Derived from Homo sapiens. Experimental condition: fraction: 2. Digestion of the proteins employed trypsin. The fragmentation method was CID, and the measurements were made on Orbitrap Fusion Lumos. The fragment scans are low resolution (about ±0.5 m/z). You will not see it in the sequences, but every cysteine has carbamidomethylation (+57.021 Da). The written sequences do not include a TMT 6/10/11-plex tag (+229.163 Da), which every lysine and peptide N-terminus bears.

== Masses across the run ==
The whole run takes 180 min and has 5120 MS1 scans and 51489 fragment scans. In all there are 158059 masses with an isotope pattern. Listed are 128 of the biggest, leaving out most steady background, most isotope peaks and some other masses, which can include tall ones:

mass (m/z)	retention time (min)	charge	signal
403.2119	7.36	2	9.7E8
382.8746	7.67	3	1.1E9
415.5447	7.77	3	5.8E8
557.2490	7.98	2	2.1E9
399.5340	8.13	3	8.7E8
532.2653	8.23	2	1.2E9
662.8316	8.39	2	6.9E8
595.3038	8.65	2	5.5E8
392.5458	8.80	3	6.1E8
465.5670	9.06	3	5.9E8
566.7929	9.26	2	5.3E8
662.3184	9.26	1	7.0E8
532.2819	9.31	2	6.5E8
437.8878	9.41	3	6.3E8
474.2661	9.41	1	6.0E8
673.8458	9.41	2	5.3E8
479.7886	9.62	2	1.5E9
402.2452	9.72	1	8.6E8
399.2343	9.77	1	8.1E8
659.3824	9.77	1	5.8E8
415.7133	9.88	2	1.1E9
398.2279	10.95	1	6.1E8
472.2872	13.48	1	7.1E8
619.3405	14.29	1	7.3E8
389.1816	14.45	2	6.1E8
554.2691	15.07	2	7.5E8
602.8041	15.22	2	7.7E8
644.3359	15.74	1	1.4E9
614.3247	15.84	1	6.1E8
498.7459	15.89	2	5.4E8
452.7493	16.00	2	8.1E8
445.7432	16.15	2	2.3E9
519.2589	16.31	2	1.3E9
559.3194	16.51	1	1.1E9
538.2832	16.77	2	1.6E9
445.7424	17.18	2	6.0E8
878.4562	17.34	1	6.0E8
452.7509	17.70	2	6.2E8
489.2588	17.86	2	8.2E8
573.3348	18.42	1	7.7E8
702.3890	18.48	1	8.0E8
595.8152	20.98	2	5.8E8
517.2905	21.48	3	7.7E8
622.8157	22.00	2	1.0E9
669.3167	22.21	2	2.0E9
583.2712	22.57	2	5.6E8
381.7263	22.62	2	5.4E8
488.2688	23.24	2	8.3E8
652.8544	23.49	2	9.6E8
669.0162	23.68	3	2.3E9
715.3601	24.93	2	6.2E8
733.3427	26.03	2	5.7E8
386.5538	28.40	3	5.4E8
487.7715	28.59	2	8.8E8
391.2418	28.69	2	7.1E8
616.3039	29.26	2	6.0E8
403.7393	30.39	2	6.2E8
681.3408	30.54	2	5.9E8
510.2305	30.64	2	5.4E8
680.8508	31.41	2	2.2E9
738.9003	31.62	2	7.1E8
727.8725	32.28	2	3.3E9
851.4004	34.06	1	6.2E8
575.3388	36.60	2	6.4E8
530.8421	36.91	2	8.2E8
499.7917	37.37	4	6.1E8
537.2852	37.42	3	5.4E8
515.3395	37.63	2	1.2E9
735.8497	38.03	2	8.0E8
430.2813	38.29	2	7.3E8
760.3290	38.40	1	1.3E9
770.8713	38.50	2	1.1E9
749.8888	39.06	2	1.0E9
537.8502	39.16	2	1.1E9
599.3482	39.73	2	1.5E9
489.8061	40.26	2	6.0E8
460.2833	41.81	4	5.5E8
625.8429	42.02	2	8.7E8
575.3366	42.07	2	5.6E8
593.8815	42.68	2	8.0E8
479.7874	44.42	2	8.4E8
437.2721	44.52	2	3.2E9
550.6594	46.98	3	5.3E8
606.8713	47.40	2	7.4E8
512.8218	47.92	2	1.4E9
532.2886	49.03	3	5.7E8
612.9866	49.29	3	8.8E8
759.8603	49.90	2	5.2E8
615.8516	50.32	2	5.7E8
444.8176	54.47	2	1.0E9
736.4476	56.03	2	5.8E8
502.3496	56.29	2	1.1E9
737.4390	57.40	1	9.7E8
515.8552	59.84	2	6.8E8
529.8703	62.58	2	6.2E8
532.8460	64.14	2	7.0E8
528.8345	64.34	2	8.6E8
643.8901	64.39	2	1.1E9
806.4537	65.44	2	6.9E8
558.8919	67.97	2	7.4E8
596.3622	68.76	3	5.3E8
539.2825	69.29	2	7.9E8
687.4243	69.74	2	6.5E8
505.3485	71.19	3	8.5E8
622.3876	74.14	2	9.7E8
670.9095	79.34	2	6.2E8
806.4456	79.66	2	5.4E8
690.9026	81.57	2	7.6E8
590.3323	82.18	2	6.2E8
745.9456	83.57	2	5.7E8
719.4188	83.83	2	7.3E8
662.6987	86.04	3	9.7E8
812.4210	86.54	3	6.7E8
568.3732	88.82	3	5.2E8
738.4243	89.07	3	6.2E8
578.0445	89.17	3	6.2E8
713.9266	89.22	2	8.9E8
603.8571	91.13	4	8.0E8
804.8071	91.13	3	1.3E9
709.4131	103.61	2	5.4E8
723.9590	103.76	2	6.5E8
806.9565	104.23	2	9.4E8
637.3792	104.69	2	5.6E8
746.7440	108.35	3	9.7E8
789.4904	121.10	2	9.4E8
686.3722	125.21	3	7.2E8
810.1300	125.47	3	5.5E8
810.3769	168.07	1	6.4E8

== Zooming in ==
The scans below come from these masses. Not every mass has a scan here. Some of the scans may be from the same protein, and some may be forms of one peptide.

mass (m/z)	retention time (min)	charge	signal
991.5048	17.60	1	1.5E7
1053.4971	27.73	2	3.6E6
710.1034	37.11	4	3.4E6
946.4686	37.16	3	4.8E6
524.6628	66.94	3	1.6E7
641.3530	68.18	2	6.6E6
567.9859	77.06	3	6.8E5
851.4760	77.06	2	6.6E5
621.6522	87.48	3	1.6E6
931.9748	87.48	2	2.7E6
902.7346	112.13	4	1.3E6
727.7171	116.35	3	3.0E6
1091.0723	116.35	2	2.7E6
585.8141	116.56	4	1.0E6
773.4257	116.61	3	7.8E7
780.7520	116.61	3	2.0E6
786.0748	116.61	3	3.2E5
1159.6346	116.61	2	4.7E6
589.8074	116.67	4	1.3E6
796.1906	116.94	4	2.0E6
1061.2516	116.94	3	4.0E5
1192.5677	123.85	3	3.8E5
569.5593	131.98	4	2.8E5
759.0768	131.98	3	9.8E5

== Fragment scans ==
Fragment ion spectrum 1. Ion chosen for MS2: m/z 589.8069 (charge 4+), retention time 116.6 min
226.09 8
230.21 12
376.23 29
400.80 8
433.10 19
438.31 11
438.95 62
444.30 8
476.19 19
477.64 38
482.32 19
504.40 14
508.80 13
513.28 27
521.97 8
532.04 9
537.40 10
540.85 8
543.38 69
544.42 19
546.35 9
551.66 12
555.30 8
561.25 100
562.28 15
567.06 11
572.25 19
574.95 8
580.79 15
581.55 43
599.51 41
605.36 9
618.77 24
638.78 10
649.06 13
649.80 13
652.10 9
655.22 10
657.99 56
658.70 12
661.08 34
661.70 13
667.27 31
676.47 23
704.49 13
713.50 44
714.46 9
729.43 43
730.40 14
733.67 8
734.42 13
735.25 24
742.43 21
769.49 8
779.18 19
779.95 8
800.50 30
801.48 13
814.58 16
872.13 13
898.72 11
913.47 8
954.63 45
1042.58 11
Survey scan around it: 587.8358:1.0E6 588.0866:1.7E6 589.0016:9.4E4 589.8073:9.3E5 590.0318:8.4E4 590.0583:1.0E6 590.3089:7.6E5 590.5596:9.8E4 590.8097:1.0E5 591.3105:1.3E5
Candidate sequences:
* LTVADALEPVQFEDGQK + a calcium ion in place of two protons (+37.947 Da) (site open), probability 90%
Source protein: cAMP-dependent protein kinase type I-alpha regulatory subunit (PRKAR1A, P10644)
Explained peaks:
226.09 8 unknown
230.21 12 unknown
376.23 29 y_1
400.80 8 b_6++
433.10 19 unknown
438.31 11 unknown
438.95 62 unknown
444.30 8 b_2
476.19 19 unknown
477.64 38 unknown
482.32 19 unknown
504.40 14 y_2
508.80 13 unknown
513.28 27 unknown
521.97 8 unknown
532.04 9 unknown
537.40 10 unknown
540.85 8 unknown
543.38 69 b_3
544.42 19 b_3 isotope
546.35 9 unknown
551.66 12 unknown
555.30 8 unknown
561.25 100 y_3
562.28 15 y_3 isotope
567.06 11 unknown
572.25 19 unknown
574.95 8 unknown
580.79 15 unknown
581.55 43 unknown
599.51 41 unknown
605.36 9 unknown
618.77 24 unknown
638.78 10 y_9++ or b_10++
649.06 13 unknown
649.80 13 unknown
652.10 9 unknown
655.22 10 unknown
657.99 56 unknown
658.70 12 unknown
661.08 34 unknown
661.70 13 unknown
667.27 31 unknown
676.47 23 y_4
704.49 13 unknown
713.50 44 y_10-H2O++
714.46 9 unknown
729.43 43 b_5
730.40 14 b_5 isotope
733.67 8 unknown
734.42 13 unknown
735.25 24 unknown
742.43 21 unknown
769.49 8 unknown
779.18 19 y_11++
779.95 8 unknown
800.50 30 b_6
801.48 13 b_6 isotope
814.58 16 y_12++
872.13 13 y_13++
898.72 11 b_14++ or y_14-H2O++
913.47 8 b_7
954.63 45 unknown
1042.58 11 unknown

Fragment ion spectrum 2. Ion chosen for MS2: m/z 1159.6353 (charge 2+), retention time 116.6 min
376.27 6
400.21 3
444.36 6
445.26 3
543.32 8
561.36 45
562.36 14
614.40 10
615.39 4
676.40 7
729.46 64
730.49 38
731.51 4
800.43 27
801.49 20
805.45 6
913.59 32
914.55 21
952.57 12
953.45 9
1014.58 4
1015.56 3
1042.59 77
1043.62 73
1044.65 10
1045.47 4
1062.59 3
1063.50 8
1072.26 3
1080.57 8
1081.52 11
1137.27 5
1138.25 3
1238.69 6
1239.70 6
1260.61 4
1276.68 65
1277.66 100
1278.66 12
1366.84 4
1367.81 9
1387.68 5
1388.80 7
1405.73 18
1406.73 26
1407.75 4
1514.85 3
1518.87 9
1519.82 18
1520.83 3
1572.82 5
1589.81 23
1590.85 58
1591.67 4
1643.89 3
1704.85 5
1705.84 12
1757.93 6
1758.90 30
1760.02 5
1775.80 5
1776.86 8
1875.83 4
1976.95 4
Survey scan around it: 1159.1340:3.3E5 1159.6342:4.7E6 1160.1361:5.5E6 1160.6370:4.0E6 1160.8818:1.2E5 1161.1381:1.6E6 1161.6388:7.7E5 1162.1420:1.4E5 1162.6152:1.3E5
Compared with scan 1, this peptide measures about 37.94 Da lighter. Recurring here: scan 1's b_2, b_5, b_6, b_7, y_1, y_3 and y_4.
Candidate sequences:
* LTVADALEPVQFEDGQK, probability 99%
Source protein: cAMP-dependent protein kinase type I-alpha regulatory subunit (PRKAR1A, P10644)
Explained peaks:
376.27 6 y_1
400.21 3 unknown
444.36 6 b_2
445.26 3 unknown
543.32 8 unknown
561.36 45 y_3
562.36 14 y_3 isotope
614.40 10 b_4
615.39 4 b_4 isotope
676.40 7 y_4
729.46 64 b_5
730.49 38 b_5 isotope
731.51 4 unknown
800.43 27 b_6
801.49 20 unknown
805.45 6 y_5
913.59 32 b_7
914.55 21 b_7 isotope
952.57 12 y_6
953.45 9 y_6 isotope
1014.58 4 a_8
1015.56 3 unknown
1042.59 77 b_8
1043.62 73 unknown
1044.65 10 unknown
1045.47 4 unknown
1062.59 3 y_7-H2O
1063.50 8 y_7-NH3
1072.26 3 unknown
1080.57 8 y_7
1081.52 11 unknown
1137.27 5 unknown
1138.25 3 unknown
1238.69 6 b_10
1239.70 6 unknown
1260.61 4 unknown
1276.68 65 y_9
1277.66 100 unknown
1278.66 12 unknown
1366.84 4 b_11
1367.81 9 unknown
1387.68 5 y_10-H2O
1388.80 7 y_10-NH3
1405.73 18 y_10
1406.73 26 unknown
1407.75 4 unknown
1514.85 3 unknown
1518.87 9 y_11
1519.82 18 unknown
1520.83 3 unknown
1572.82 5 y_12-NH3
1589.81 23 y_12
1590.85 58 unknown
1591.67 4 unknown
1643.89 3 unknown
1704.85 5 y_13
1705.84 12 unknown
1757.93 6 unknown
1758.90 30 y_14-NH3
1760.02 5 y_14-NH3 isotope
1775.80 5 y_14
1776.86 8 unknown
1875.83 4 unknown
1976.95 4 unknown

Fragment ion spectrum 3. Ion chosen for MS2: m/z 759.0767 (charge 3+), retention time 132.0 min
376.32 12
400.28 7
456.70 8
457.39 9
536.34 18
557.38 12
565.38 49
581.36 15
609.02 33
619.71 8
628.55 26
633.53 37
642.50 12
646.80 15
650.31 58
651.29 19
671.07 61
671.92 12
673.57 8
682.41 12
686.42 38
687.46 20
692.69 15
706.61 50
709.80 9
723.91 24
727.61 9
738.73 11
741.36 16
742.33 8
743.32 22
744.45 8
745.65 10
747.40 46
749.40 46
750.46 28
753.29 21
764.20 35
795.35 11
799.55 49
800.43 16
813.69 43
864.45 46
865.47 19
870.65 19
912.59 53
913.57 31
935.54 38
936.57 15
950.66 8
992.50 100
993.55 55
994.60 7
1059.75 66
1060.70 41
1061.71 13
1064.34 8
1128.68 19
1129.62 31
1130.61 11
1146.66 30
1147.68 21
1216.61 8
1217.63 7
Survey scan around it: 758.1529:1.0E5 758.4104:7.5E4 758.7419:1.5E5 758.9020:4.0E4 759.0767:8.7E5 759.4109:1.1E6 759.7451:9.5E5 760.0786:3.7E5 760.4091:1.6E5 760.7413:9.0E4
Candidate sequences:
* DIVELLFSHGADVNCK, probability 99%
Source protein: Ankyrin repeat domain-containing protein 50 (ANKRD50, Q9ULJ7)
Explained peaks:
376.32 12 y_1
400.28 7 unknown
456.70 8 unknown
457.39 9 unknown
536.34 18 y_2
557.38 12 b_3
565.38 49 y_8++
581.36 15 unknown
609.02 33 y_9++
619.71 8 unknown
628.55 26 unknown
633.53 37 b_9-H2O++
642.50 12 b_9++
646.80 15 unknown
650.31 58 y_3
651.29 19 y_3 isotope
671.07 61 b_10++
671.92 12 unknown
673.57 8 unknown
682.41 12 y_10++
686.42 38 b_4
687.46 20 b_4 isotope
692.69 15 unknown
706.61 50 b_11++
709.80 9 unknown
723.91 24 unknown
727.61 9 unknown
738.73 11 unknown
741.36 16 unknown
742.33 8 unknown
743.32 22 unknown
744.45 8 unknown
745.65 10 unknown
747.40 46 unknown
749.40 46 y_4
750.46 28 y_4 isotope
753.29 21 precursor-H2O+++
764.20 35 b_12++
795.35 11 y_12++
799.55 49 b_5
800.43 16 b_5 isotope
813.69 43 b_13++
864.45 46 y_5
865.47 19 y_5 isotope
870.65 19 b_14++
912.59 53 b_6
913.57 31 b_6 isotope
935.54 38 y_6
936.57 15 y_6 isotope
950.66 8 b_15++
992.50 100 y_7
993.55 55 y_7 isotope
994.60 7 unknown
1059.75 66 b_7
1060.70 41 b_7 isotope
1061.71 13 unknown
1064.34 8 unknown
1128.68 19 b_8-H2O
1129.62 31 y_8
1130.61 11 y_8 isotope
1146.66 30 b_8
1147.68 21 b_8 isotope
1216.61 8 y_9
1217.63 7 y_9 isotope

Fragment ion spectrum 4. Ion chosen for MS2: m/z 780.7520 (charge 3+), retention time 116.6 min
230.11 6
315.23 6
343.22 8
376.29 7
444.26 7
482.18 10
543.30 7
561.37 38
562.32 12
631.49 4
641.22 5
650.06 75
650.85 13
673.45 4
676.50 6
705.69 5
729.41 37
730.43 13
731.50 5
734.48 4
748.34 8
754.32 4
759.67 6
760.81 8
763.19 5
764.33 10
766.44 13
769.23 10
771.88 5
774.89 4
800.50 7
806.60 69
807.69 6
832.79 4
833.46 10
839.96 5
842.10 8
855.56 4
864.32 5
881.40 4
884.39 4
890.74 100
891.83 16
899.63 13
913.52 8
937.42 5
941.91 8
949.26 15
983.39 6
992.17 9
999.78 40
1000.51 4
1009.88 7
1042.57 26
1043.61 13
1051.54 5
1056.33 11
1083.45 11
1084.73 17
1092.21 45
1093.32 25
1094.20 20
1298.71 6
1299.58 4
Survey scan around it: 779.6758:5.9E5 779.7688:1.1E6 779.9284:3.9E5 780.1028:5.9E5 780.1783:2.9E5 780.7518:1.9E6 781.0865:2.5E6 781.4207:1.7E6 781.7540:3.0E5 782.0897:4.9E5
Against scan 2, the neutral mass is about 21.98 Da heavier. Recurring here: scan 2's b_2, b_5, b_6, b_7, b_8, y_1 and y_3. Shifted by that mass: that scan's y_9 to 1298.71.
Candidate sequences:
* LTVADALEPVQFEDGQK with a sodium ion in place of a proton (+21.982 Da) (unlocalised), probability 90%
Source protein: cAMP-dependent protein kinase type I-alpha regulatory subunit (PRKAR1A, P10644)
Explained peaks:
230.11 6 unknown
315.23 6 a_1
343.22 8 b_1
376.29 7 y_1
444.26 7 b_2
482.18 10 unknown
543.30 7 unknown
561.37 38 y_3
562.32 12 y_3 isotope
631.49 4 unknown
641.22 5 unknown
650.06 75 y_9++
650.85 13 unknown
673.45 4 unknown
676.50 6 unknown
705.69 5 unknown
729.41 37 b_5
730.43 13 b_5 isotope
731.50 5 unknown
734.48 4 unknown
748.34 8 b_12-H2O++
754.32 4 unknown
759.67 6 unknown
760.81 8 unknown
763.19 5 unknown
764.33 10 unknown
766.44 13 unknown
769.23 10 unknown
771.88 5 unknown
774.89 4 precursor-H2O+++
800.50 7 b_6
806.60 69 y_12++
807.69 6 unknown
832.79 4 unknown
833.46 10 unknown
839.96 5 unknown
842.10 8 unknown
855.56 4 unknown
864.32 5 unknown
881.40 4 b_14-H2O++
884.39 4 unknown
890.74 100 b_14++
891.83 16 unknown
899.63 13 y_14++
913.52 8 b_7
937.42 5 unknown
941.91 8 unknown
949.26 15 y_15++
983.39 6 unknown
992.17 9 unknown
999.78 40 y_16++
1000.51 4 unknown
1009.88 7 unknown
1042.57 26 b_8
1043.61 13 b_8 isotope
1051.54 5 unknown
1056.33 11 unknown
1083.45 11 unknown
1084.73 17 unknown
1092.21 45 unknown
1093.32 25 unknown
1094.20 20 unknown
1298.71 6 y_9
1299.58 4 y_9 isotope

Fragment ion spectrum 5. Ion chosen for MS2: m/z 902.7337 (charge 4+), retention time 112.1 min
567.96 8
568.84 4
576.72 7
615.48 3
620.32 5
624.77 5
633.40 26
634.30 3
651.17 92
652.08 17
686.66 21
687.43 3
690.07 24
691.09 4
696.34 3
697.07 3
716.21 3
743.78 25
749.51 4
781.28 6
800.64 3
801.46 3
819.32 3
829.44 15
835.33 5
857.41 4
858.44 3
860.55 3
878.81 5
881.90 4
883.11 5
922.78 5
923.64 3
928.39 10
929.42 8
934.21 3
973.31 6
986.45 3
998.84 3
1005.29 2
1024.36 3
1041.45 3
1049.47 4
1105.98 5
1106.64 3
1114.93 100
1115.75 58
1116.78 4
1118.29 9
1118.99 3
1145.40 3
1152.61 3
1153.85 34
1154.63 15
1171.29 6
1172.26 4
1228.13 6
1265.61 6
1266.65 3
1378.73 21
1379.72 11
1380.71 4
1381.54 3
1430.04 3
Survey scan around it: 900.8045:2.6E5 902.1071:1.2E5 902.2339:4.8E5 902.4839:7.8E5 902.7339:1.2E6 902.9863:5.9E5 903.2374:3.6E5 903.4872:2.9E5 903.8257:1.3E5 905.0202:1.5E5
Candidate sequences:
* TTGMSQSTELLPDATDEEVAPPKPPLPGIR selected as M+2, probability 99%
Source protein: Rap guanine nucleotide exchange factor 1 (RAPGEF1, Q13905)
Explained peaks:
567.96 8 unknown
568.84 4 unknown
576.72 7 unknown
615.48 3 unknown
620.32 5 b_4
624.77 5 unknown
633.40 26 b_10++
634.30 3 unknown
651.17 92 y_10++
652.08 17 unknown
686.66 21 y_11++
687.43 3 unknown
690.07 24 b_11++
691.09 4 unknown
696.34 3 unknown
697.07 3 unknown
716.21 3 unknown
743.78 25 y_19+++
749.51 4 y_7
781.28 6 unknown
800.64 3 unknown
801.46 3 unknown
819.32 3 unknown
829.44 15 unknown
835.33 5 b_6
857.41 4 unknown
858.44 3 unknown
860.55 3 unknown
878.81 5 unknown
881.90 4 unknown
883.11 5 unknown
922.78 5 unknown
923.64 3 unknown
928.39 10 unknown
929.42 8 unknown
934.21 3 unknown
973.31 6 unknown
986.45 3 unknown
998.84 3 unknown
1005.29 2 unknown
1024.36 3 unknown
1041.45 3 unknown
1049.47 4 unknown
1105.98 5 unknown
1106.64 3 y_8
1114.93 100 y_19++
1115.75 58 unknown
1116.78 4 unknown
1118.29 9 b_19++
1118.99 3 unknown
1145.40 3 unknown
1152.61 3 b_9
1153.85 34 b_20++
1154.63 15 unknown
1171.29 6 y_20++
1172.26 4 unknown
1228.13 6 unknown
1265.61 6 b_10
1266.65 3 b_10 isotope
1378.73 21 b_11
1379.72 11 b_11 isotope
1380.71 4 unknown
1381.54 3 unknown
1430.04 3 unknown

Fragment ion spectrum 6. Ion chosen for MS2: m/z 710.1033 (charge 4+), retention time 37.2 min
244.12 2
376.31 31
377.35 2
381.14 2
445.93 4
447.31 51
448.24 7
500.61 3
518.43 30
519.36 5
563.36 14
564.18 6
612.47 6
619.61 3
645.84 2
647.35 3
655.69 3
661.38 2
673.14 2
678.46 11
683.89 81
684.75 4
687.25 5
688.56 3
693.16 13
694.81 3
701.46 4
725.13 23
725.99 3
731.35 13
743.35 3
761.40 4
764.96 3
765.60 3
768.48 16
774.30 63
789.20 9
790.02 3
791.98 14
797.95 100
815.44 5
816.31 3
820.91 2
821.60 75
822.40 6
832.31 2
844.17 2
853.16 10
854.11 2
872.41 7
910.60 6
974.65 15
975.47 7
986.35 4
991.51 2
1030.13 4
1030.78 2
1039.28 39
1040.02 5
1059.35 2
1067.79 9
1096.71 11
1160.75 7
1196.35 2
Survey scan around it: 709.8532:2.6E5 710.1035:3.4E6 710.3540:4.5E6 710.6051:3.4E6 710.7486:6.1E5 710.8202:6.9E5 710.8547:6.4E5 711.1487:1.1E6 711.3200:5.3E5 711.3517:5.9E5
Candidate sequences:
* PGETEEPRPPEQQDQEGGEAAK, probability 99%
Source protein: E3 ubiquitin-protein ligase ZFP91 (ZFP91, Q96JP5)
Explained peaks:
244.12 2 unknown
376.31 31 y_1
377.35 2 y_1 isotope
381.14 2 unknown
445.93 4 unknown
447.31 51 y_2
448.24 7 y_2 isotope
500.61 3 unknown
518.43 30 y_3
519.36 5 y_3 isotope
563.36 14 b_8++
564.18 6 unknown
612.47 6 unknown
619.61 3 unknown
645.84 2 unknown
647.35 3 y_4
655.69 3 unknown
661.38 2 unknown
673.14 2 unknown
678.46 11 unknown
683.89 81 unknown
684.75 4 unknown
687.25 5 unknown
688.56 3 unknown
693.16 13 unknown
694.81 3 unknown
701.46 4 unknown
725.13 23 b_11++
725.99 3 unknown
731.35 13 unknown
743.35 3 unknown
761.40 4 y_6
764.96 3 unknown
765.60 3 unknown
768.48 16 unknown
774.30 63 unknown
789.20 9 b_12++
790.02 3 unknown
791.98 14 unknown
797.95 100 unknown
815.44 5 unknown
816.31 3 unknown
820.91 2 unknown
821.60 75 unknown
822.40 6 unknown
832.31 2 unknown
844.17 2 unknown
853.16 10 b_13++
854.11 2 unknown
872.41 7 unknown
910.60 6 b_14++
974.65 15 b_15++ or y_16-H2O++
975.47 7 unknown
986.35 4 unknown
991.51 2 unknown
1030.13 4 unknown
1030.78 2 unknown
1039.28 39 b_16++
1040.02 5 unknown
1059.35 2 unknown
1067.79 9 b_17++
1096.71 11 unknown
1160.75 7 b_19++
1196.35 2 unknown

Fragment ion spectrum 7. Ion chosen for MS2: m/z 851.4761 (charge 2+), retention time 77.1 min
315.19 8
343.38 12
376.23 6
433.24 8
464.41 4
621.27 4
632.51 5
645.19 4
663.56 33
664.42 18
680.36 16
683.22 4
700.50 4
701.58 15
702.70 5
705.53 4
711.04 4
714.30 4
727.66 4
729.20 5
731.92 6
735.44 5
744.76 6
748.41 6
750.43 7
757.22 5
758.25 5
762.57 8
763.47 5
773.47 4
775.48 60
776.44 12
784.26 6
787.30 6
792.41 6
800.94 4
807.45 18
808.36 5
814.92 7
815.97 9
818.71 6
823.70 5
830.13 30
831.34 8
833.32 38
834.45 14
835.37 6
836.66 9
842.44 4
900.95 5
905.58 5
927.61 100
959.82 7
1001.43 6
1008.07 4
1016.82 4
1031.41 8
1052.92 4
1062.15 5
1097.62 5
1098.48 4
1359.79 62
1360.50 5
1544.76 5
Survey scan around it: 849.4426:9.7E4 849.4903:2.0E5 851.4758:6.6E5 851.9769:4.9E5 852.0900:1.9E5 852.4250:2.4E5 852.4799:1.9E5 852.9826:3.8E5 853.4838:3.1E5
Candidate sequences:
* IPGYDPEPVEK, probability 99%
Source protein: Nucleolar MIF4G domain-containing protein 1 (NOM1, Q5C9Z4)
Explained peaks:
315.19 8 unknown
343.38 12 b_1
376.23 6 y_1
433.24 8 unknown
464.41 4 y_6++
621.27 4 unknown
632.51 5 a_4
645.19 4 unknown
663.56 33 unknown
664.42 18 unknown
680.36 16 y_10++
683.22 4 unknown
700.50 4 unknown
701.58 15 y_4
702.70 5 y_4 isotope
705.53 4 unknown
711.04 4 unknown
714.30 4 unknown
727.66 4 unknown
729.20 5 unknown
731.92 6 unknown
735.44 5 unknown
744.76 6 unknown
748.41 6 unknown
750.43 7 unknown
757.22 5 unknown
758.25 5 unknown
762.57 8 unknown
763.47 5 unknown
773.47 4 unknown
775.48 60 b_5
776.44 12 b_5 isotope
784.26 6 unknown
787.30 6 unknown
792.41 6 unknown
800.94 4 unknown
807.45 18 unknown
808.36 5 unknown
814.92 7 unknown
815.97 9 unknown
818.71 6 unknown
823.70 5 unknown
830.13 30 unknown
831.34 8 unknown
833.32 38 unknown
834.45 14 unknown
835.37 6 unknown
836.66 9 unknown
842.44 4 unknown
900.95 5 unknown
905.58 5 unknown
927.61 100 y_6
959.82 7 unknown
1001.43 6 unknown
1008.07 4 unknown
1016.82 4 unknown
1031.41 8 unknown
1052.92 4 unknown
1062.15 5 unknown
1097.62 5 unknown
1098.48 4 unknown
1359.79 62 y_10
1360.50 5 unknown
1544.76 5 unknown

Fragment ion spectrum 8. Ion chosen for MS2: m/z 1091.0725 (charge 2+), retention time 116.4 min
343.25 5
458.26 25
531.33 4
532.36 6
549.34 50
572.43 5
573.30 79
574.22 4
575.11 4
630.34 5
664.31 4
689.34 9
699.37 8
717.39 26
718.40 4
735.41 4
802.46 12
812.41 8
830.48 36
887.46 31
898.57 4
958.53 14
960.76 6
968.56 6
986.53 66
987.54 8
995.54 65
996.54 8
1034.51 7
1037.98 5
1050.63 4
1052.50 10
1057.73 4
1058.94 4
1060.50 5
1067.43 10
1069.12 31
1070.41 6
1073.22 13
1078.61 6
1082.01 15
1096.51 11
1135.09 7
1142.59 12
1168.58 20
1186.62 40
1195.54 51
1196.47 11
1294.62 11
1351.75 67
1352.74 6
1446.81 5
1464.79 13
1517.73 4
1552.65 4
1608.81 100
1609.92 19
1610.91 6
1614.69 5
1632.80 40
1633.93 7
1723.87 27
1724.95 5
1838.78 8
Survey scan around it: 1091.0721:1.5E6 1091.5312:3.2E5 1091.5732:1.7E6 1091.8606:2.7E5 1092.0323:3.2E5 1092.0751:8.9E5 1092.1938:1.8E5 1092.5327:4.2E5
Candidate sequences:
* LDDGSIGVVTPYADQVFR, probability 99%
Source protein: Probable helicase with zinc finger domain (HELZ, P42694)
Explained peaks:
343.25 5 b_1
458.26 25 b_2
531.33 4 y_4-H2O
532.36 6 y_4-NH3
549.34 50 y_4
572.43 5 unknown
573.30 79 b_3
574.22 4 b_3 isotope
575.11 4 unknown
630.34 5 b_4
664.31 4 y_5
689.34 9 a_5
699.37 8 b_5-H2O
717.39 26 b_5
718.40 4 unknown
735.41 4 y_6
802.46 12 a_6
812.41 8 b_6-H2O
830.48 36 b_6
887.46 31 b_7
898.57 4 y_7
958.53 14 a_8
960.76 6 unknown
968.56 6 b_8-H2O
986.53 66 b_8
987.54 8 b_8 isotope
995.54 65 y_8
996.54 8 y_8 isotope
1034.51 7 unknown
1037.98 5 unknown
1050.63 4 unknown
1052.50 10 unknown
1057.73 4 unknown
1058.94 4 unknown
1060.50 5 unknown
1067.43 10 unknown
1069.12 31 unknown
1070.41 6 unknown
1073.22 13 unknown
1078.61 6 y_9-H2O
1082.01 15 precursor-H2O++
1096.51 11 y_9
1135.09 7 unknown
1142.59 12 unknown
1168.58 20 b_10-H2O
1186.62 40 b_10
1195.54 51 y_10
1196.47 11 y_10 isotope
1294.62 11 y_11
1351.75 67 y_12
1352.74 6 y_12 isotope
1446.81 5 unknown
1464.79 13 y_13
1517.73 4 b_13
1552.65 4 unknown
1608.81 100 y_15
1609.92 19 y_15 isotope
1610.91 6 unknown
1614.69 5 b_14-H2O
1632.80 40 b_14
1633.93 7 b_14 isotope
1723.87 27 y_16
1724.95 5 y_16 isotope
1838.78 8 y_17

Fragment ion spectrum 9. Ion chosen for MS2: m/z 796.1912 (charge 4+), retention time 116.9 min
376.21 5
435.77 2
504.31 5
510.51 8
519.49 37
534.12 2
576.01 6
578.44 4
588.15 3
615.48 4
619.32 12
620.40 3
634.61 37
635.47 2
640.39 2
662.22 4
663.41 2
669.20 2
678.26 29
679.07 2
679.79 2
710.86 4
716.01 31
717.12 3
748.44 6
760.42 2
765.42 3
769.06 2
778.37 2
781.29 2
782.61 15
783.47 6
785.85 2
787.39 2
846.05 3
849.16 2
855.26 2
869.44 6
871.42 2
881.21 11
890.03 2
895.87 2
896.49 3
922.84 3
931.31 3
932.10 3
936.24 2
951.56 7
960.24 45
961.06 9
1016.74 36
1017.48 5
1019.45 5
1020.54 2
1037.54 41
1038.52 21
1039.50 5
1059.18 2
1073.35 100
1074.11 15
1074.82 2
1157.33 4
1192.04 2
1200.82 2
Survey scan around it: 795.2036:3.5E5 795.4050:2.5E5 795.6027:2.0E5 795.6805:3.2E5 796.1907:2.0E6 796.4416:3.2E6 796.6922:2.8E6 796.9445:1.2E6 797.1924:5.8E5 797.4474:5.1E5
Candidate sequences:
* LVQQTILCHQNPVTGLLPASYDQK, probability 99%
Source protein: Phosphorylase b kinase regulatory subunit alpha, skeletal muscle isoform (PHKA1, P46020)
Explained peaks:
376.21 5 y_1
435.77 2 unknown
504.31 5 y_2
510.51 8 unknown
519.49 37 y_7++
534.12 2 unknown
576.01 6 unknown
578.44 4 unknown
588.15 3 unknown
615.48 4 unknown
619.32 12 y_3
620.40 3 y_3 isotope
634.61 37 unknown
635.47 2 unknown
640.39 2 unknown
662.22 4 unknown
663.41 2 unknown
669.20 2 unknown
678.26 29 unknown
679.07 2 unknown
679.79 2 unknown
710.86 4 unknown
716.01 31 unknown
717.12 3 unknown
748.44 6 unknown
760.42 2 unknown
765.42 3 y_4-NH3
769.06 2 unknown
778.37 2 unknown
781.29 2 unknown
782.61 15 unknown
783.47 6 unknown
785.85 2 unknown
787.39 2 unknown
846.05 3 unknown
849.16 2 unknown
855.26 2 unknown
869.44 6 y_5
871.42 2 unknown
881.21 11 b_13++
890.03 2 unknown
895.87 2 unknown
896.49 3 unknown
922.84 3 unknown
931.31 3 unknown
932.10 3 unknown
936.24 2 unknown
951.56 7 unknown
960.24 45 b_15++
961.06 9 unknown
1016.74 36 b_16++
1017.48 5 unknown
1019.45 5 unknown
1020.54 2 unknown
1037.54 41 y_7
1038.52 21 y_7 isotope
1039.50 5 unknown
1059.18 2 unknown
1073.35 100 b_17++
1074.11 15 unknown
1074.82 2 unknown
1157.33 4 b_19++
1192.04 2 unknown
1200.82 2 unknown

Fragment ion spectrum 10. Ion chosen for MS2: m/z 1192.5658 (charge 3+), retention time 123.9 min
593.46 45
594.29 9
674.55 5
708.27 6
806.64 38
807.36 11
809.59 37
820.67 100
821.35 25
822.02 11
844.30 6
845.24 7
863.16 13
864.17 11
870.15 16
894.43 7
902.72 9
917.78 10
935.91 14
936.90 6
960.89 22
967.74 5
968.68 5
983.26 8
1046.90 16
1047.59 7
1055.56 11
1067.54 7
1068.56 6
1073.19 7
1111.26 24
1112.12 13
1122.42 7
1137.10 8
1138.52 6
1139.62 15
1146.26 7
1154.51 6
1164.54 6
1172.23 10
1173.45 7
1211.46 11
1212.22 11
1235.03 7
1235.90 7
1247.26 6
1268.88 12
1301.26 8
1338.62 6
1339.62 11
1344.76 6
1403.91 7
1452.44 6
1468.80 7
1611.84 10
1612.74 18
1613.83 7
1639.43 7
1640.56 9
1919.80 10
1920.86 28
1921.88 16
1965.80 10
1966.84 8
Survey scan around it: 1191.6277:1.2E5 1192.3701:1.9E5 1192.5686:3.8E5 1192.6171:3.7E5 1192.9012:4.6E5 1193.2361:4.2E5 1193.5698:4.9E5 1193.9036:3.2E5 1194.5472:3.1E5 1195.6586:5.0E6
Candidate sequences:
* M[+15.9949]ETTFYDDALNASFLPSESGPYGYSNPK, probability 90%
Source protein: Transcription factor Jun (JUN, P05412)
Explained peaks:
593.46 45 unknown
594.29 9 unknown
674.55 5 y_4
708.27 6 b_4
806.64 38 y_13++
807.36 11 unknown
809.59 37 b_12++
820.67 100 unknown
821.35 25 unknown
822.02 11 unknown
844.30 6 unknown
845.24 7 unknown
863.16 13 y_14++
864.17 11 unknown
870.15 16 unknown
894.43 7 y_6
902.72 9 unknown
917.78 10 unknown
935.91 14 unknown
936.90 6 unknown
960.89 22 unknown
967.74 5 unknown
968.68 5 unknown
983.26 8 b_15++
1046.90 16 unknown
1047.59 7 unknown
1055.56 11 unknown
1067.54 7 unknown
1068.56 6 unknown
1073.19 7 unknown
1111.26 24 unknown
1112.12 13 unknown
1122.42 7 unknown
1137.10 8 unknown
1138.52 6 unknown
1139.62 15 b_18++
1146.26 7 unknown
1154.51 6 y_8
1164.54 6 y_20++
1172.23 10 unknown
1173.45 7 unknown
1211.46 11 y_9 or b_20++
1212.22 11 unknown
1235.03 7 unknown
1235.90 7 unknown
1247.26 6 unknown
1268.88 12 unknown
1301.26 8 unknown
1338.62 6 unknown
1339.62 11 unknown
1344.76 6 unknown
1403.91 7 unknown
1452.44 6 unknown
1468.80 7 unknown
1611.84 10 y_13
1612.74 18 unknown
1613.83 7 unknown
1639.43 7 unknown
1640.56 9 unknown
1919.80 10 unknown
1920.86 28 unknown
1921.88 16 unknown
1965.80 10 unknown
1966.84 8 unknown

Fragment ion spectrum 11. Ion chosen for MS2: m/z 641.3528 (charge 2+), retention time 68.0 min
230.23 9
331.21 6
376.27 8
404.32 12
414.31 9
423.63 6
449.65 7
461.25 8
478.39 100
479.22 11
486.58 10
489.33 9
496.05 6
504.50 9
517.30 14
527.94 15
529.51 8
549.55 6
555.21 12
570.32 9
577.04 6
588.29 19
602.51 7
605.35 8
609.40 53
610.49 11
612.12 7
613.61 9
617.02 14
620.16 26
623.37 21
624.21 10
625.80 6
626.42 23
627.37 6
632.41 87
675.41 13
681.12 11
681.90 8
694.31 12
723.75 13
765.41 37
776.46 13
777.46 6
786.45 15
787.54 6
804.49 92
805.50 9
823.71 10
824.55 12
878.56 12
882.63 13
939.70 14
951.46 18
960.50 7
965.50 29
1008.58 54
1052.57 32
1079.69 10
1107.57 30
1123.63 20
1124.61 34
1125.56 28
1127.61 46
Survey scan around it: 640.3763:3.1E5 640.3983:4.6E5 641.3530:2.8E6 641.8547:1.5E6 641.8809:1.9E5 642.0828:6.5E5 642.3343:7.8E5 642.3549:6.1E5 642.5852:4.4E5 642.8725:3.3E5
Candidate sequences:
* SSIASEFGVR, probability 99%
Source protein: Protein disulfide-isomerase TMX3 (TMX3, Q96JJ7)
Explained peaks:
230.23 9 unknown
331.21 6 y_3
376.27 8 a_2
404.32 12 b_2
414.31 9 unknown
423.63 6 unknown
449.65 7 unknown
461.25 8 y_4-NH3
478.39 100 y_4
479.22 11 y_4 isotope
486.58 10 unknown
489.33 9 a_3
496.05 6 unknown
504.50 9 unknown
517.30 14 b_3
527.94 15 unknown
529.51 8 unknown
549.55 6 unknown
555.21 12 unknown
570.32 9 b_4-H2O
577.04 6 unknown
588.29 19 b_4
602.51 7 unknown
605.35 8 unknown
609.40 53 unknown
610.49 11 unknown
612.12 7 unknown
613.61 9 unknown
617.02 14 unknown
620.16 26 unknown
623.37 21 unknown
624.21 10 unknown
625.80 6 unknown
626.42 23 unknown
627.37 6 unknown
632.41 87 precursor-H2O++
675.41 13 b_5
681.12 11 unknown
681.90 8 unknown
694.31 12 y_6
723.75 13 unknown
765.41 37 y_7
776.46 13 a_6
777.46 6 unknown
786.45 15 b_6-H2O
787.54 6 b_6-H2O isotope
804.49 92 b_6
805.50 9 b_6 isotope
823.71 10 unknown
824.55 12 unknown
878.56 12 y_8
882.63 13 unknown
939.70 14 unknown
951.46 18 b_7
960.50 7 unknown
965.50 29 y_9
1008.58 54 b_8
1052.57 32 unknown
1079.69 10 unknown
1107.57 30 b_9
1123.63 20 unknown
1124.61 34 unknown
1125.56 28 unknown
1127.61 46 unknown

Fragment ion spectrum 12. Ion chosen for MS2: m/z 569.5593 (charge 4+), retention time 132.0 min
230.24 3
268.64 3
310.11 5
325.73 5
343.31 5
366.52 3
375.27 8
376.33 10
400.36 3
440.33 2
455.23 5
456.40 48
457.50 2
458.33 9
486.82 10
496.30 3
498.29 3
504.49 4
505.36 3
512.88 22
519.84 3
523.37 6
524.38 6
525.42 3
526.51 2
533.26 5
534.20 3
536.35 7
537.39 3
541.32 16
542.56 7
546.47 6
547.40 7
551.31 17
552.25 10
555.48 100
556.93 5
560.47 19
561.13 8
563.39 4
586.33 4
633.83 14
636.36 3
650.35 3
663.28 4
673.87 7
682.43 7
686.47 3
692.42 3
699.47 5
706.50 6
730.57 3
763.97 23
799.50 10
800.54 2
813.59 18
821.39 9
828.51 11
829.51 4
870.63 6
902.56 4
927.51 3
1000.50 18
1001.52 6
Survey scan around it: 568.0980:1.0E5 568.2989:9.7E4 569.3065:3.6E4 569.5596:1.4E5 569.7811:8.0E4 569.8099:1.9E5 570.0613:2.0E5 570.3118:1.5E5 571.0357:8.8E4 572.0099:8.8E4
Same neutral mass as scan 3, at another charge and at about the same time. Recurring here: that scan's b_11++, b_12++, b_13++, b_14++, y_1, y_2, y_3 and y_10++.
Candidate sequences:
* DIVELLFSHGADVNCK, probability 99%
Source protein: Ankyrin repeat domain-containing protein 50 (ANKRD50, Q9ULJ7)
Explained peaks:
230.24 3 unknown
268.64 3 unknown
310.11 5 unknown
325.73 5 unknown
343.31 5 unknown
366.52 3 unknown
375.27 8 y_4++
376.33 10 y_1
400.36 3 unknown
440.33 2 b_2-H2O
455.23 5 unknown
456.40 48 unknown
457.50 2 unknown
458.33 9 b_2
486.82 10 unknown
496.30 3 unknown
498.29 3 unknown
504.49 4 unknown
505.36 3 unknown
512.88 22 unknown
519.84 3 unknown
523.37 6 unknown
524.38 6 unknown
525.42 3 unknown
526.51 2 unknown
533.26 5 unknown
534.20 3 unknown
536.35 7 y_2
537.39 3 y_2 isotope
541.32 16 unknown
542.56 7 unknown
546.47 6 unknown
547.40 7 unknown
551.31 17 unknown
552.25 10 unknown
555.48 100 unknown
556.93 5 unknown
560.47 19 unknown
561.13 8 unknown
563.39 4 unknown
586.33 4 unknown
633.83 14 unknown
636.36 3 unknown
650.35 3 y_3
663.28 4 unknown
673.87 7 unknown
682.43 7 y_10++
686.47 3 b_4
692.42 3 unknown
699.47 5 unknown
706.50 6 b_11++
730.57 3 unknown
763.97 23 b_12++
799.50 10 b_5
800.54 2 b_5 isotope
813.59 18 b_13++
821.39 9 unknown
828.51 11 unknown
829.51 4 unknown
870.63 6 b_14++
902.56 4 unknown
927.51 3 unknown
1000.50 18 unknown
1001.52 6 unknown

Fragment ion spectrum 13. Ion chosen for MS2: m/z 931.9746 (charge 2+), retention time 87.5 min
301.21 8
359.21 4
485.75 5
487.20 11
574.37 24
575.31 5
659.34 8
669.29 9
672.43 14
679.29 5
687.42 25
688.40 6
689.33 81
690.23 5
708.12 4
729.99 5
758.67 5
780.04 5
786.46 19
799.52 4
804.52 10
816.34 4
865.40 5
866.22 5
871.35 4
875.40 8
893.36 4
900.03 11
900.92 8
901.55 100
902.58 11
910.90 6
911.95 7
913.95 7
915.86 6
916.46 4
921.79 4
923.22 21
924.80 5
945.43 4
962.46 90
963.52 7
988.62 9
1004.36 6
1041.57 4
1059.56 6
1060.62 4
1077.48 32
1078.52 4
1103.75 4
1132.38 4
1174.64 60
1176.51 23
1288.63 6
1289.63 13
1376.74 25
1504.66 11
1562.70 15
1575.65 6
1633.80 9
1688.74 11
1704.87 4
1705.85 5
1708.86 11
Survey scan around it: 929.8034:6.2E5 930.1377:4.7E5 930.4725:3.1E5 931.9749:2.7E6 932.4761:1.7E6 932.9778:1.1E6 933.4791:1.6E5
Candidate sequences:
* AWSLVDSADNSEAIR, probability 99%
Source protein: Aftiphilin (AFTPH, Q6ULP2)
Explained peaks:
301.21 8 b_1
359.21 4 y_3
485.75 5 unknown
487.20 11 b_2
574.37 24 b_3
575.31 5 y_5
659.34 8 a_4
669.29 9 b_4-H2O
672.43 14 unknown
679.29 5 unknown
687.42 25 b_4
688.40 6 b_4 isotope
689.33 81 y_6
690.23 5 y_6 isotope
708.12 4 unknown
729.99 5 unknown
758.67 5 unknown
780.04 5 unknown
786.46 19 b_5
799.52 4 unknown
804.52 10 y_7
816.34 4 unknown
865.40 5 unknown
866.22 5 unknown
871.35 4 unknown
875.40 8 y_8
893.36 4 unknown
900.03 11 unknown
900.92 8 unknown
901.55 100 b_6
902.58 11 b_6 isotope
910.90 6 unknown
911.95 7 unknown
913.95 7 unknown
915.86 6 unknown
916.46 4 unknown
921.79 4 unknown
923.22 21 precursor-H2O++
924.80 5 unknown
945.43 4 y_9-NH3
962.46 90 y_9
963.52 7 y_9 isotope
988.62 9 b_7
1004.36 6 unknown
1041.57 4 b_8-H2O
1059.56 6 unknown
1060.62 4 unknown
1077.48 32 y_10
1078.52 4 y_10 isotope
1103.75 4 unknown
1132.38 4 unknown
1174.64 60 b_9
1176.51 23 y_11
1288.63 6 b_10
1289.63 13 y_12
1376.74 25 y_13
1504.66 11 b_12
1562.70 15 y_14
1575.65 6 b_13
1633.80 9 unknown
1688.74 11 b_14
1704.87 4 unknown
1705.85 5 unknown
1708.86 11 unknown

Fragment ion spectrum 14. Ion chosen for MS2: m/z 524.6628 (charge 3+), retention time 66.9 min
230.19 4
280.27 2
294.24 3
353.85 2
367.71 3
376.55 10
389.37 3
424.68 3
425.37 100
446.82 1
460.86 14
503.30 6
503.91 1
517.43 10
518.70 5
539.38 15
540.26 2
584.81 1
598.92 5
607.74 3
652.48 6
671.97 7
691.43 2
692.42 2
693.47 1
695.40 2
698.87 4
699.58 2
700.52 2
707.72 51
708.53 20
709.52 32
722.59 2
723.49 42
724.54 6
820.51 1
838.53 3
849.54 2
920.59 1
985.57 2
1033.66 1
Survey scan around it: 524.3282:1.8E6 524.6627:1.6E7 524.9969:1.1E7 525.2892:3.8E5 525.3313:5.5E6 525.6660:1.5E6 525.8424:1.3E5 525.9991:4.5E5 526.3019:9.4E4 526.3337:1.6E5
Candidate sequences:
* KFDAIYK, probability 99%
Source protein: Nucleolar MIF4G domain-containing protein 1 (NOM1, Q5C9Z4)
Explained peaks:
230.19 4 unknown
280.27 2 unknown
294.24 3 b_1++
353.85 2 unknown
367.71 3 b_2++
376.55 10 unknown
389.37 3 unknown
424.68 3 unknown
425.37 100 b_3++
446.82 1 unknown
460.86 14 b_4++
503.30 6 unknown
503.91 1 unknown
517.43 10 b_5++
518.70 5 precursor-H2O+++
539.38 15 y_2
540.26 2 y_2 isotope
584.81 1 unknown
598.92 5 b_6++
607.74 3 unknown
652.48 6 y_3
671.97 7 unknown
691.43 2 unknown
692.42 2 unknown
693.47 1 unknown
695.40 2 unknown
698.87 4 unknown
699.58 2 unknown
700.52 2 unknown
707.72 51 unknown
708.53 20 unknown
709.52 32 unknown
722.59 2 unknown
723.49 42 y_4
724.54 6 y_4 isotope
820.51 1 unknown
838.53 3 y_5
849.54 2 b_3
920.59 1 b_4
985.57 2 y_6
1033.66 1 b_5

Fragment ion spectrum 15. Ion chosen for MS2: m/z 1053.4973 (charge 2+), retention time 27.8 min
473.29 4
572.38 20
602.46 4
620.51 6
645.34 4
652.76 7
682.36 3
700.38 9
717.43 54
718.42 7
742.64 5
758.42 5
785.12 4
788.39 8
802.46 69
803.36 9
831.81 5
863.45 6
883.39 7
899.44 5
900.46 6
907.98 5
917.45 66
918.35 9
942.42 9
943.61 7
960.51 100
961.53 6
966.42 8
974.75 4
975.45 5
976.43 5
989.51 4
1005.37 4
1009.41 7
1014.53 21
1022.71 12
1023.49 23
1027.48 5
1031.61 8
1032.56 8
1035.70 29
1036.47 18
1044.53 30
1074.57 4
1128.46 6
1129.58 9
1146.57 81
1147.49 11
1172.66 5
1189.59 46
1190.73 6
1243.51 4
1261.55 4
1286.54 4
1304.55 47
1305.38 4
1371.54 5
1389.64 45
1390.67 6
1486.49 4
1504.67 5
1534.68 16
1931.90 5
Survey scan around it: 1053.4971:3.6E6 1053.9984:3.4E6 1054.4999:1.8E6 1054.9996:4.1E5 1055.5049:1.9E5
Candidate sequences:
* SREDAGDNDDTEGAIGVR, probability 99%
Source protein: Probable ATP-dependent RNA helicase DDX47 (DDX47, Q9H0S4)
Explained peaks:
473.29 4 b_2
572.38 20 y_6
602.46 4 b_3
620.51 6 unknown
645.34 4 unknown
652.76 7 b_10++
682.36 3 unknown
700.38 9 b_4-NH3
717.43 54 b_4
718.42 7 b_4 isotope
742.64 5 unknown
758.42 5 unknown
785.12 4 unknown
788.39 8 b_5
802.46 69 y_8
803.36 9 y_8 isotope
831.81 5 unknown
863.45 6 unknown
883.39 7 unknown
899.44 5 y_9-H2O
900.46 6 y_9-NH3
907.98 5 unknown
917.45 66 y_9
918.35 9 y_9 isotope
942.42 9 b_7-H2O
943.61 7 unknown
960.51 100 b_7
961.53 6 b_7 isotope
966.42 8 b_17++
974.75 4 unknown
975.45 5 unknown
976.43 5 unknown
989.51 4 unknown
1005.37 4 unknown
1009.41 7 unknown
1014.53 21 y_10-H2O
1022.71 12 unknown
1023.49 23 unknown
1027.48 5 unknown
1031.61 8 unknown
1032.56 8 unknown
1035.70 29 unknown
1036.47 18 unknown
1044.53 30 precursor-H2O++
1074.57 4 b_8
1128.46 6 y_11-H2O
1129.58 9 y_11-NH3
1146.57 81 y_11
1147.49 11 y_11 isotope
1172.66 5 b_9-NH3
1189.59 46 b_9
1190.73 6 b_9 isotope
1243.51 4 y_12-H2O
1261.55 4 y_12
1286.54 4 b_10-H2O
1304.55 47 b_10
1305.38 4 b_10 isotope
1371.54 5 y_14-H2O
1389.64 45 y_14
1390.67 6 y_14 isotope
1486.49 4 unknown
1504.67 5 y_15
1534.68 16 b_12
1931.90 5 b_17

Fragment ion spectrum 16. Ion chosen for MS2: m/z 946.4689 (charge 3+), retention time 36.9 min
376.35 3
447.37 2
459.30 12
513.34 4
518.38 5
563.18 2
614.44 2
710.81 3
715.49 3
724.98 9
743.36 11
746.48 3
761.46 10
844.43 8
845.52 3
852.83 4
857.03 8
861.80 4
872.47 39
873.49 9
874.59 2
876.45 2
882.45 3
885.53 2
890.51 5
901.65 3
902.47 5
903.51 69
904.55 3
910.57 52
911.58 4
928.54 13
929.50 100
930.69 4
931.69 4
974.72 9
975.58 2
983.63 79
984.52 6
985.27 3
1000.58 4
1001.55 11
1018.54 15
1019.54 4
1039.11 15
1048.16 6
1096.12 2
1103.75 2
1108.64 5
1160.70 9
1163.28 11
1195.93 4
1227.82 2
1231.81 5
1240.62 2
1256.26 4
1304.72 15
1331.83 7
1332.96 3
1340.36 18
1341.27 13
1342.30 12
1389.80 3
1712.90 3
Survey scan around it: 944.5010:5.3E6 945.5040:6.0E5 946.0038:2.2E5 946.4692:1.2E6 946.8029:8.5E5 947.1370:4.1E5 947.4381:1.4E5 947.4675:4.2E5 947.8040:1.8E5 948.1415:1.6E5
The same neutral mass as scan 6, at another charge and at about the same time. Recurring here: scan 6's b_11++, b_14++, b_19++, y_1, y_2, y_3 and y_6.
Candidate sequences:
* PGETEEPRPPEQQDQEGGEAAK, probability 99%
Source protein: E3 ubiquitin-protein ligase ZFP91 (ZFP91, Q96JP5)
Explained peaks:
376.35 3 y_1
447.37 2 y_2
459.30 12 unknown
513.34 4 b_3
518.38 5 y_3
563.18 2 unknown
614.44 2 b_4
710.81 3 unknown
715.49 3 unknown
724.98 9 b_11++
743.36 11 b_5
746.48 3 unknown
761.46 10 y_6
844.43 8 unknown
845.52 3 unknown
852.83 4 unknown
857.03 8 y_14++
861.80 4 unknown
872.47 39 b_6
873.49 9 b_6 isotope
874.59 2 unknown
876.45 2 unknown
882.45 3 unknown
885.53 2 unknown
890.51 5 y_7
901.65 3 unknown
902.47 5 unknown
903.51 69 unknown
904.55 3 unknown
910.57 52 b_14++
911.58 4 unknown
928.54 13 unknown
929.50 100 unknown
930.69 4 unknown
931.69 4 unknown
974.72 9 b_15++ or y_16-H2O++
975.58 2 unknown
983.63 79 y_16++
984.52 6 unknown
985.27 3 unknown
1000.58 4 y_8-H2O
1001.55 11 y_8-NH3
1018.54 15 y_8
1019.54 4 y_8 isotope
1039.11 15 b_16++ or y_17-H2O++
1048.16 6 y_17++
1096.12 2 b_18++
1103.75 2 unknown
1108.64 5 b_8-NH3
1160.70 9 b_19++
1163.28 11 y_19++
1195.93 4 unknown
1227.82 2 y_20++
1231.81 5 b_21++
1240.62 2 unknown
1256.26 4 y_21++
1304.72 15 unknown
1331.83 7 unknown
1332.96 3 unknown
1340.36 18 unknown
1341.27 13 unknown
1342.30 12 unknown
1389.80 3 y_11
1712.90 3 y_14

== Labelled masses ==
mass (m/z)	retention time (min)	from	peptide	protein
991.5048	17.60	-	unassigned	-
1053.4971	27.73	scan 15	SREDAGDNDDTEGAIGVR	DDX47
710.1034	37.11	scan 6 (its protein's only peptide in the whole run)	PGETEEPRPPEQQDQEGGEAAK	ZFP91 (rests on one peptide)
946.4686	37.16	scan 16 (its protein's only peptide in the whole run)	PGETEEPRPPEQQDQEGGEAAK	ZFP91 (rests on one peptide)
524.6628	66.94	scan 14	KFDAIYK	NOM1
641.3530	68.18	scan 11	SSIASEFGVR	TMX3
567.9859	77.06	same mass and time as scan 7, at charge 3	IPGYDPEPVEK	NOM1
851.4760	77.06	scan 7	IPGYDPEPVEK	NOM1
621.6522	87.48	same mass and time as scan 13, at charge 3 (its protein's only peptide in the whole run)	AWSLVDSADNSEAIR	AFTPH (rests on one peptide)
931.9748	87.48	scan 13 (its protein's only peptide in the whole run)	AWSLVDSADNSEAIR	AFTPH (rests on one peptide)
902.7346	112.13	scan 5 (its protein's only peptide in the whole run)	TTGMSQSTELLPDATDEEVAPPKPPLPGIR selected as M+2	RAPGEF1 (rests on one peptide)
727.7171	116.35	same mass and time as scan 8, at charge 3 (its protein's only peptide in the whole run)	LDDGSIGVVTPYADQVFR	HELZ (rests on one peptide)
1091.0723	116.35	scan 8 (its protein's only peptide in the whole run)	LDDGSIGVVTPYADQVFR	HELZ (rests on one peptide)
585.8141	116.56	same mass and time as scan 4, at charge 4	LTVADALEPVQFEDGQK + a sodium ion in place of a proton (+21.982 Da) (site open)	PRKAR1A
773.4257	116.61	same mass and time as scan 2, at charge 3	LTVADALEPVQFEDGQK	PRKAR1A
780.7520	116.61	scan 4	LTVADALEPVQFEDGQK and a sodium ion in place of a proton (+21.982 Da), position not fixed by the fragments	PRKAR1A
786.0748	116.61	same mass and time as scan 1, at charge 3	LTVADALEPVQFEDGQK and a calcium ion in place of two protons (+37.947 Da), position not fixed by the fragments	PRKAR1A
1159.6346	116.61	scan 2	LTVADALEPVQFEDGQK	PRKAR1A
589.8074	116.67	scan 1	LTVADALEPVQFEDGQK with a calcium ion in place of two protons (+37.947 Da); the site is not settled	PRKAR1A
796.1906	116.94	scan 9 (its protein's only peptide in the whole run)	LVQQTILCHQNPVTGLLPASYDQK	PHKA1 (rests on one peptide)
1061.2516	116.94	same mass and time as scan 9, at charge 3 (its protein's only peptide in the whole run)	LVQQTILCHQNPVTGLLPASYDQK	PHKA1 (rests on one peptide)
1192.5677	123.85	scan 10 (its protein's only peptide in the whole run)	M[+15.9949]ETTFYDDALNASFLPSESGPYGYSNPK	JUN (rests on one peptide)
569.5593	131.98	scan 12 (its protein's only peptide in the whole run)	DIVELLFSHGADVNCK	ANKRD50 (rests on one peptide)
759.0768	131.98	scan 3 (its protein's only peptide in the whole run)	DIVELLFSHGADVNCK	ANKRD50 (rests on one peptide)

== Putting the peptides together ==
- Scans 7 and 14: 2 peptides of Nucleolar MIF4G domain-containing protein 1 (NOM1, Q5C9Z4). These scans cover residues 448-454 and 563-573 of its 860 residues.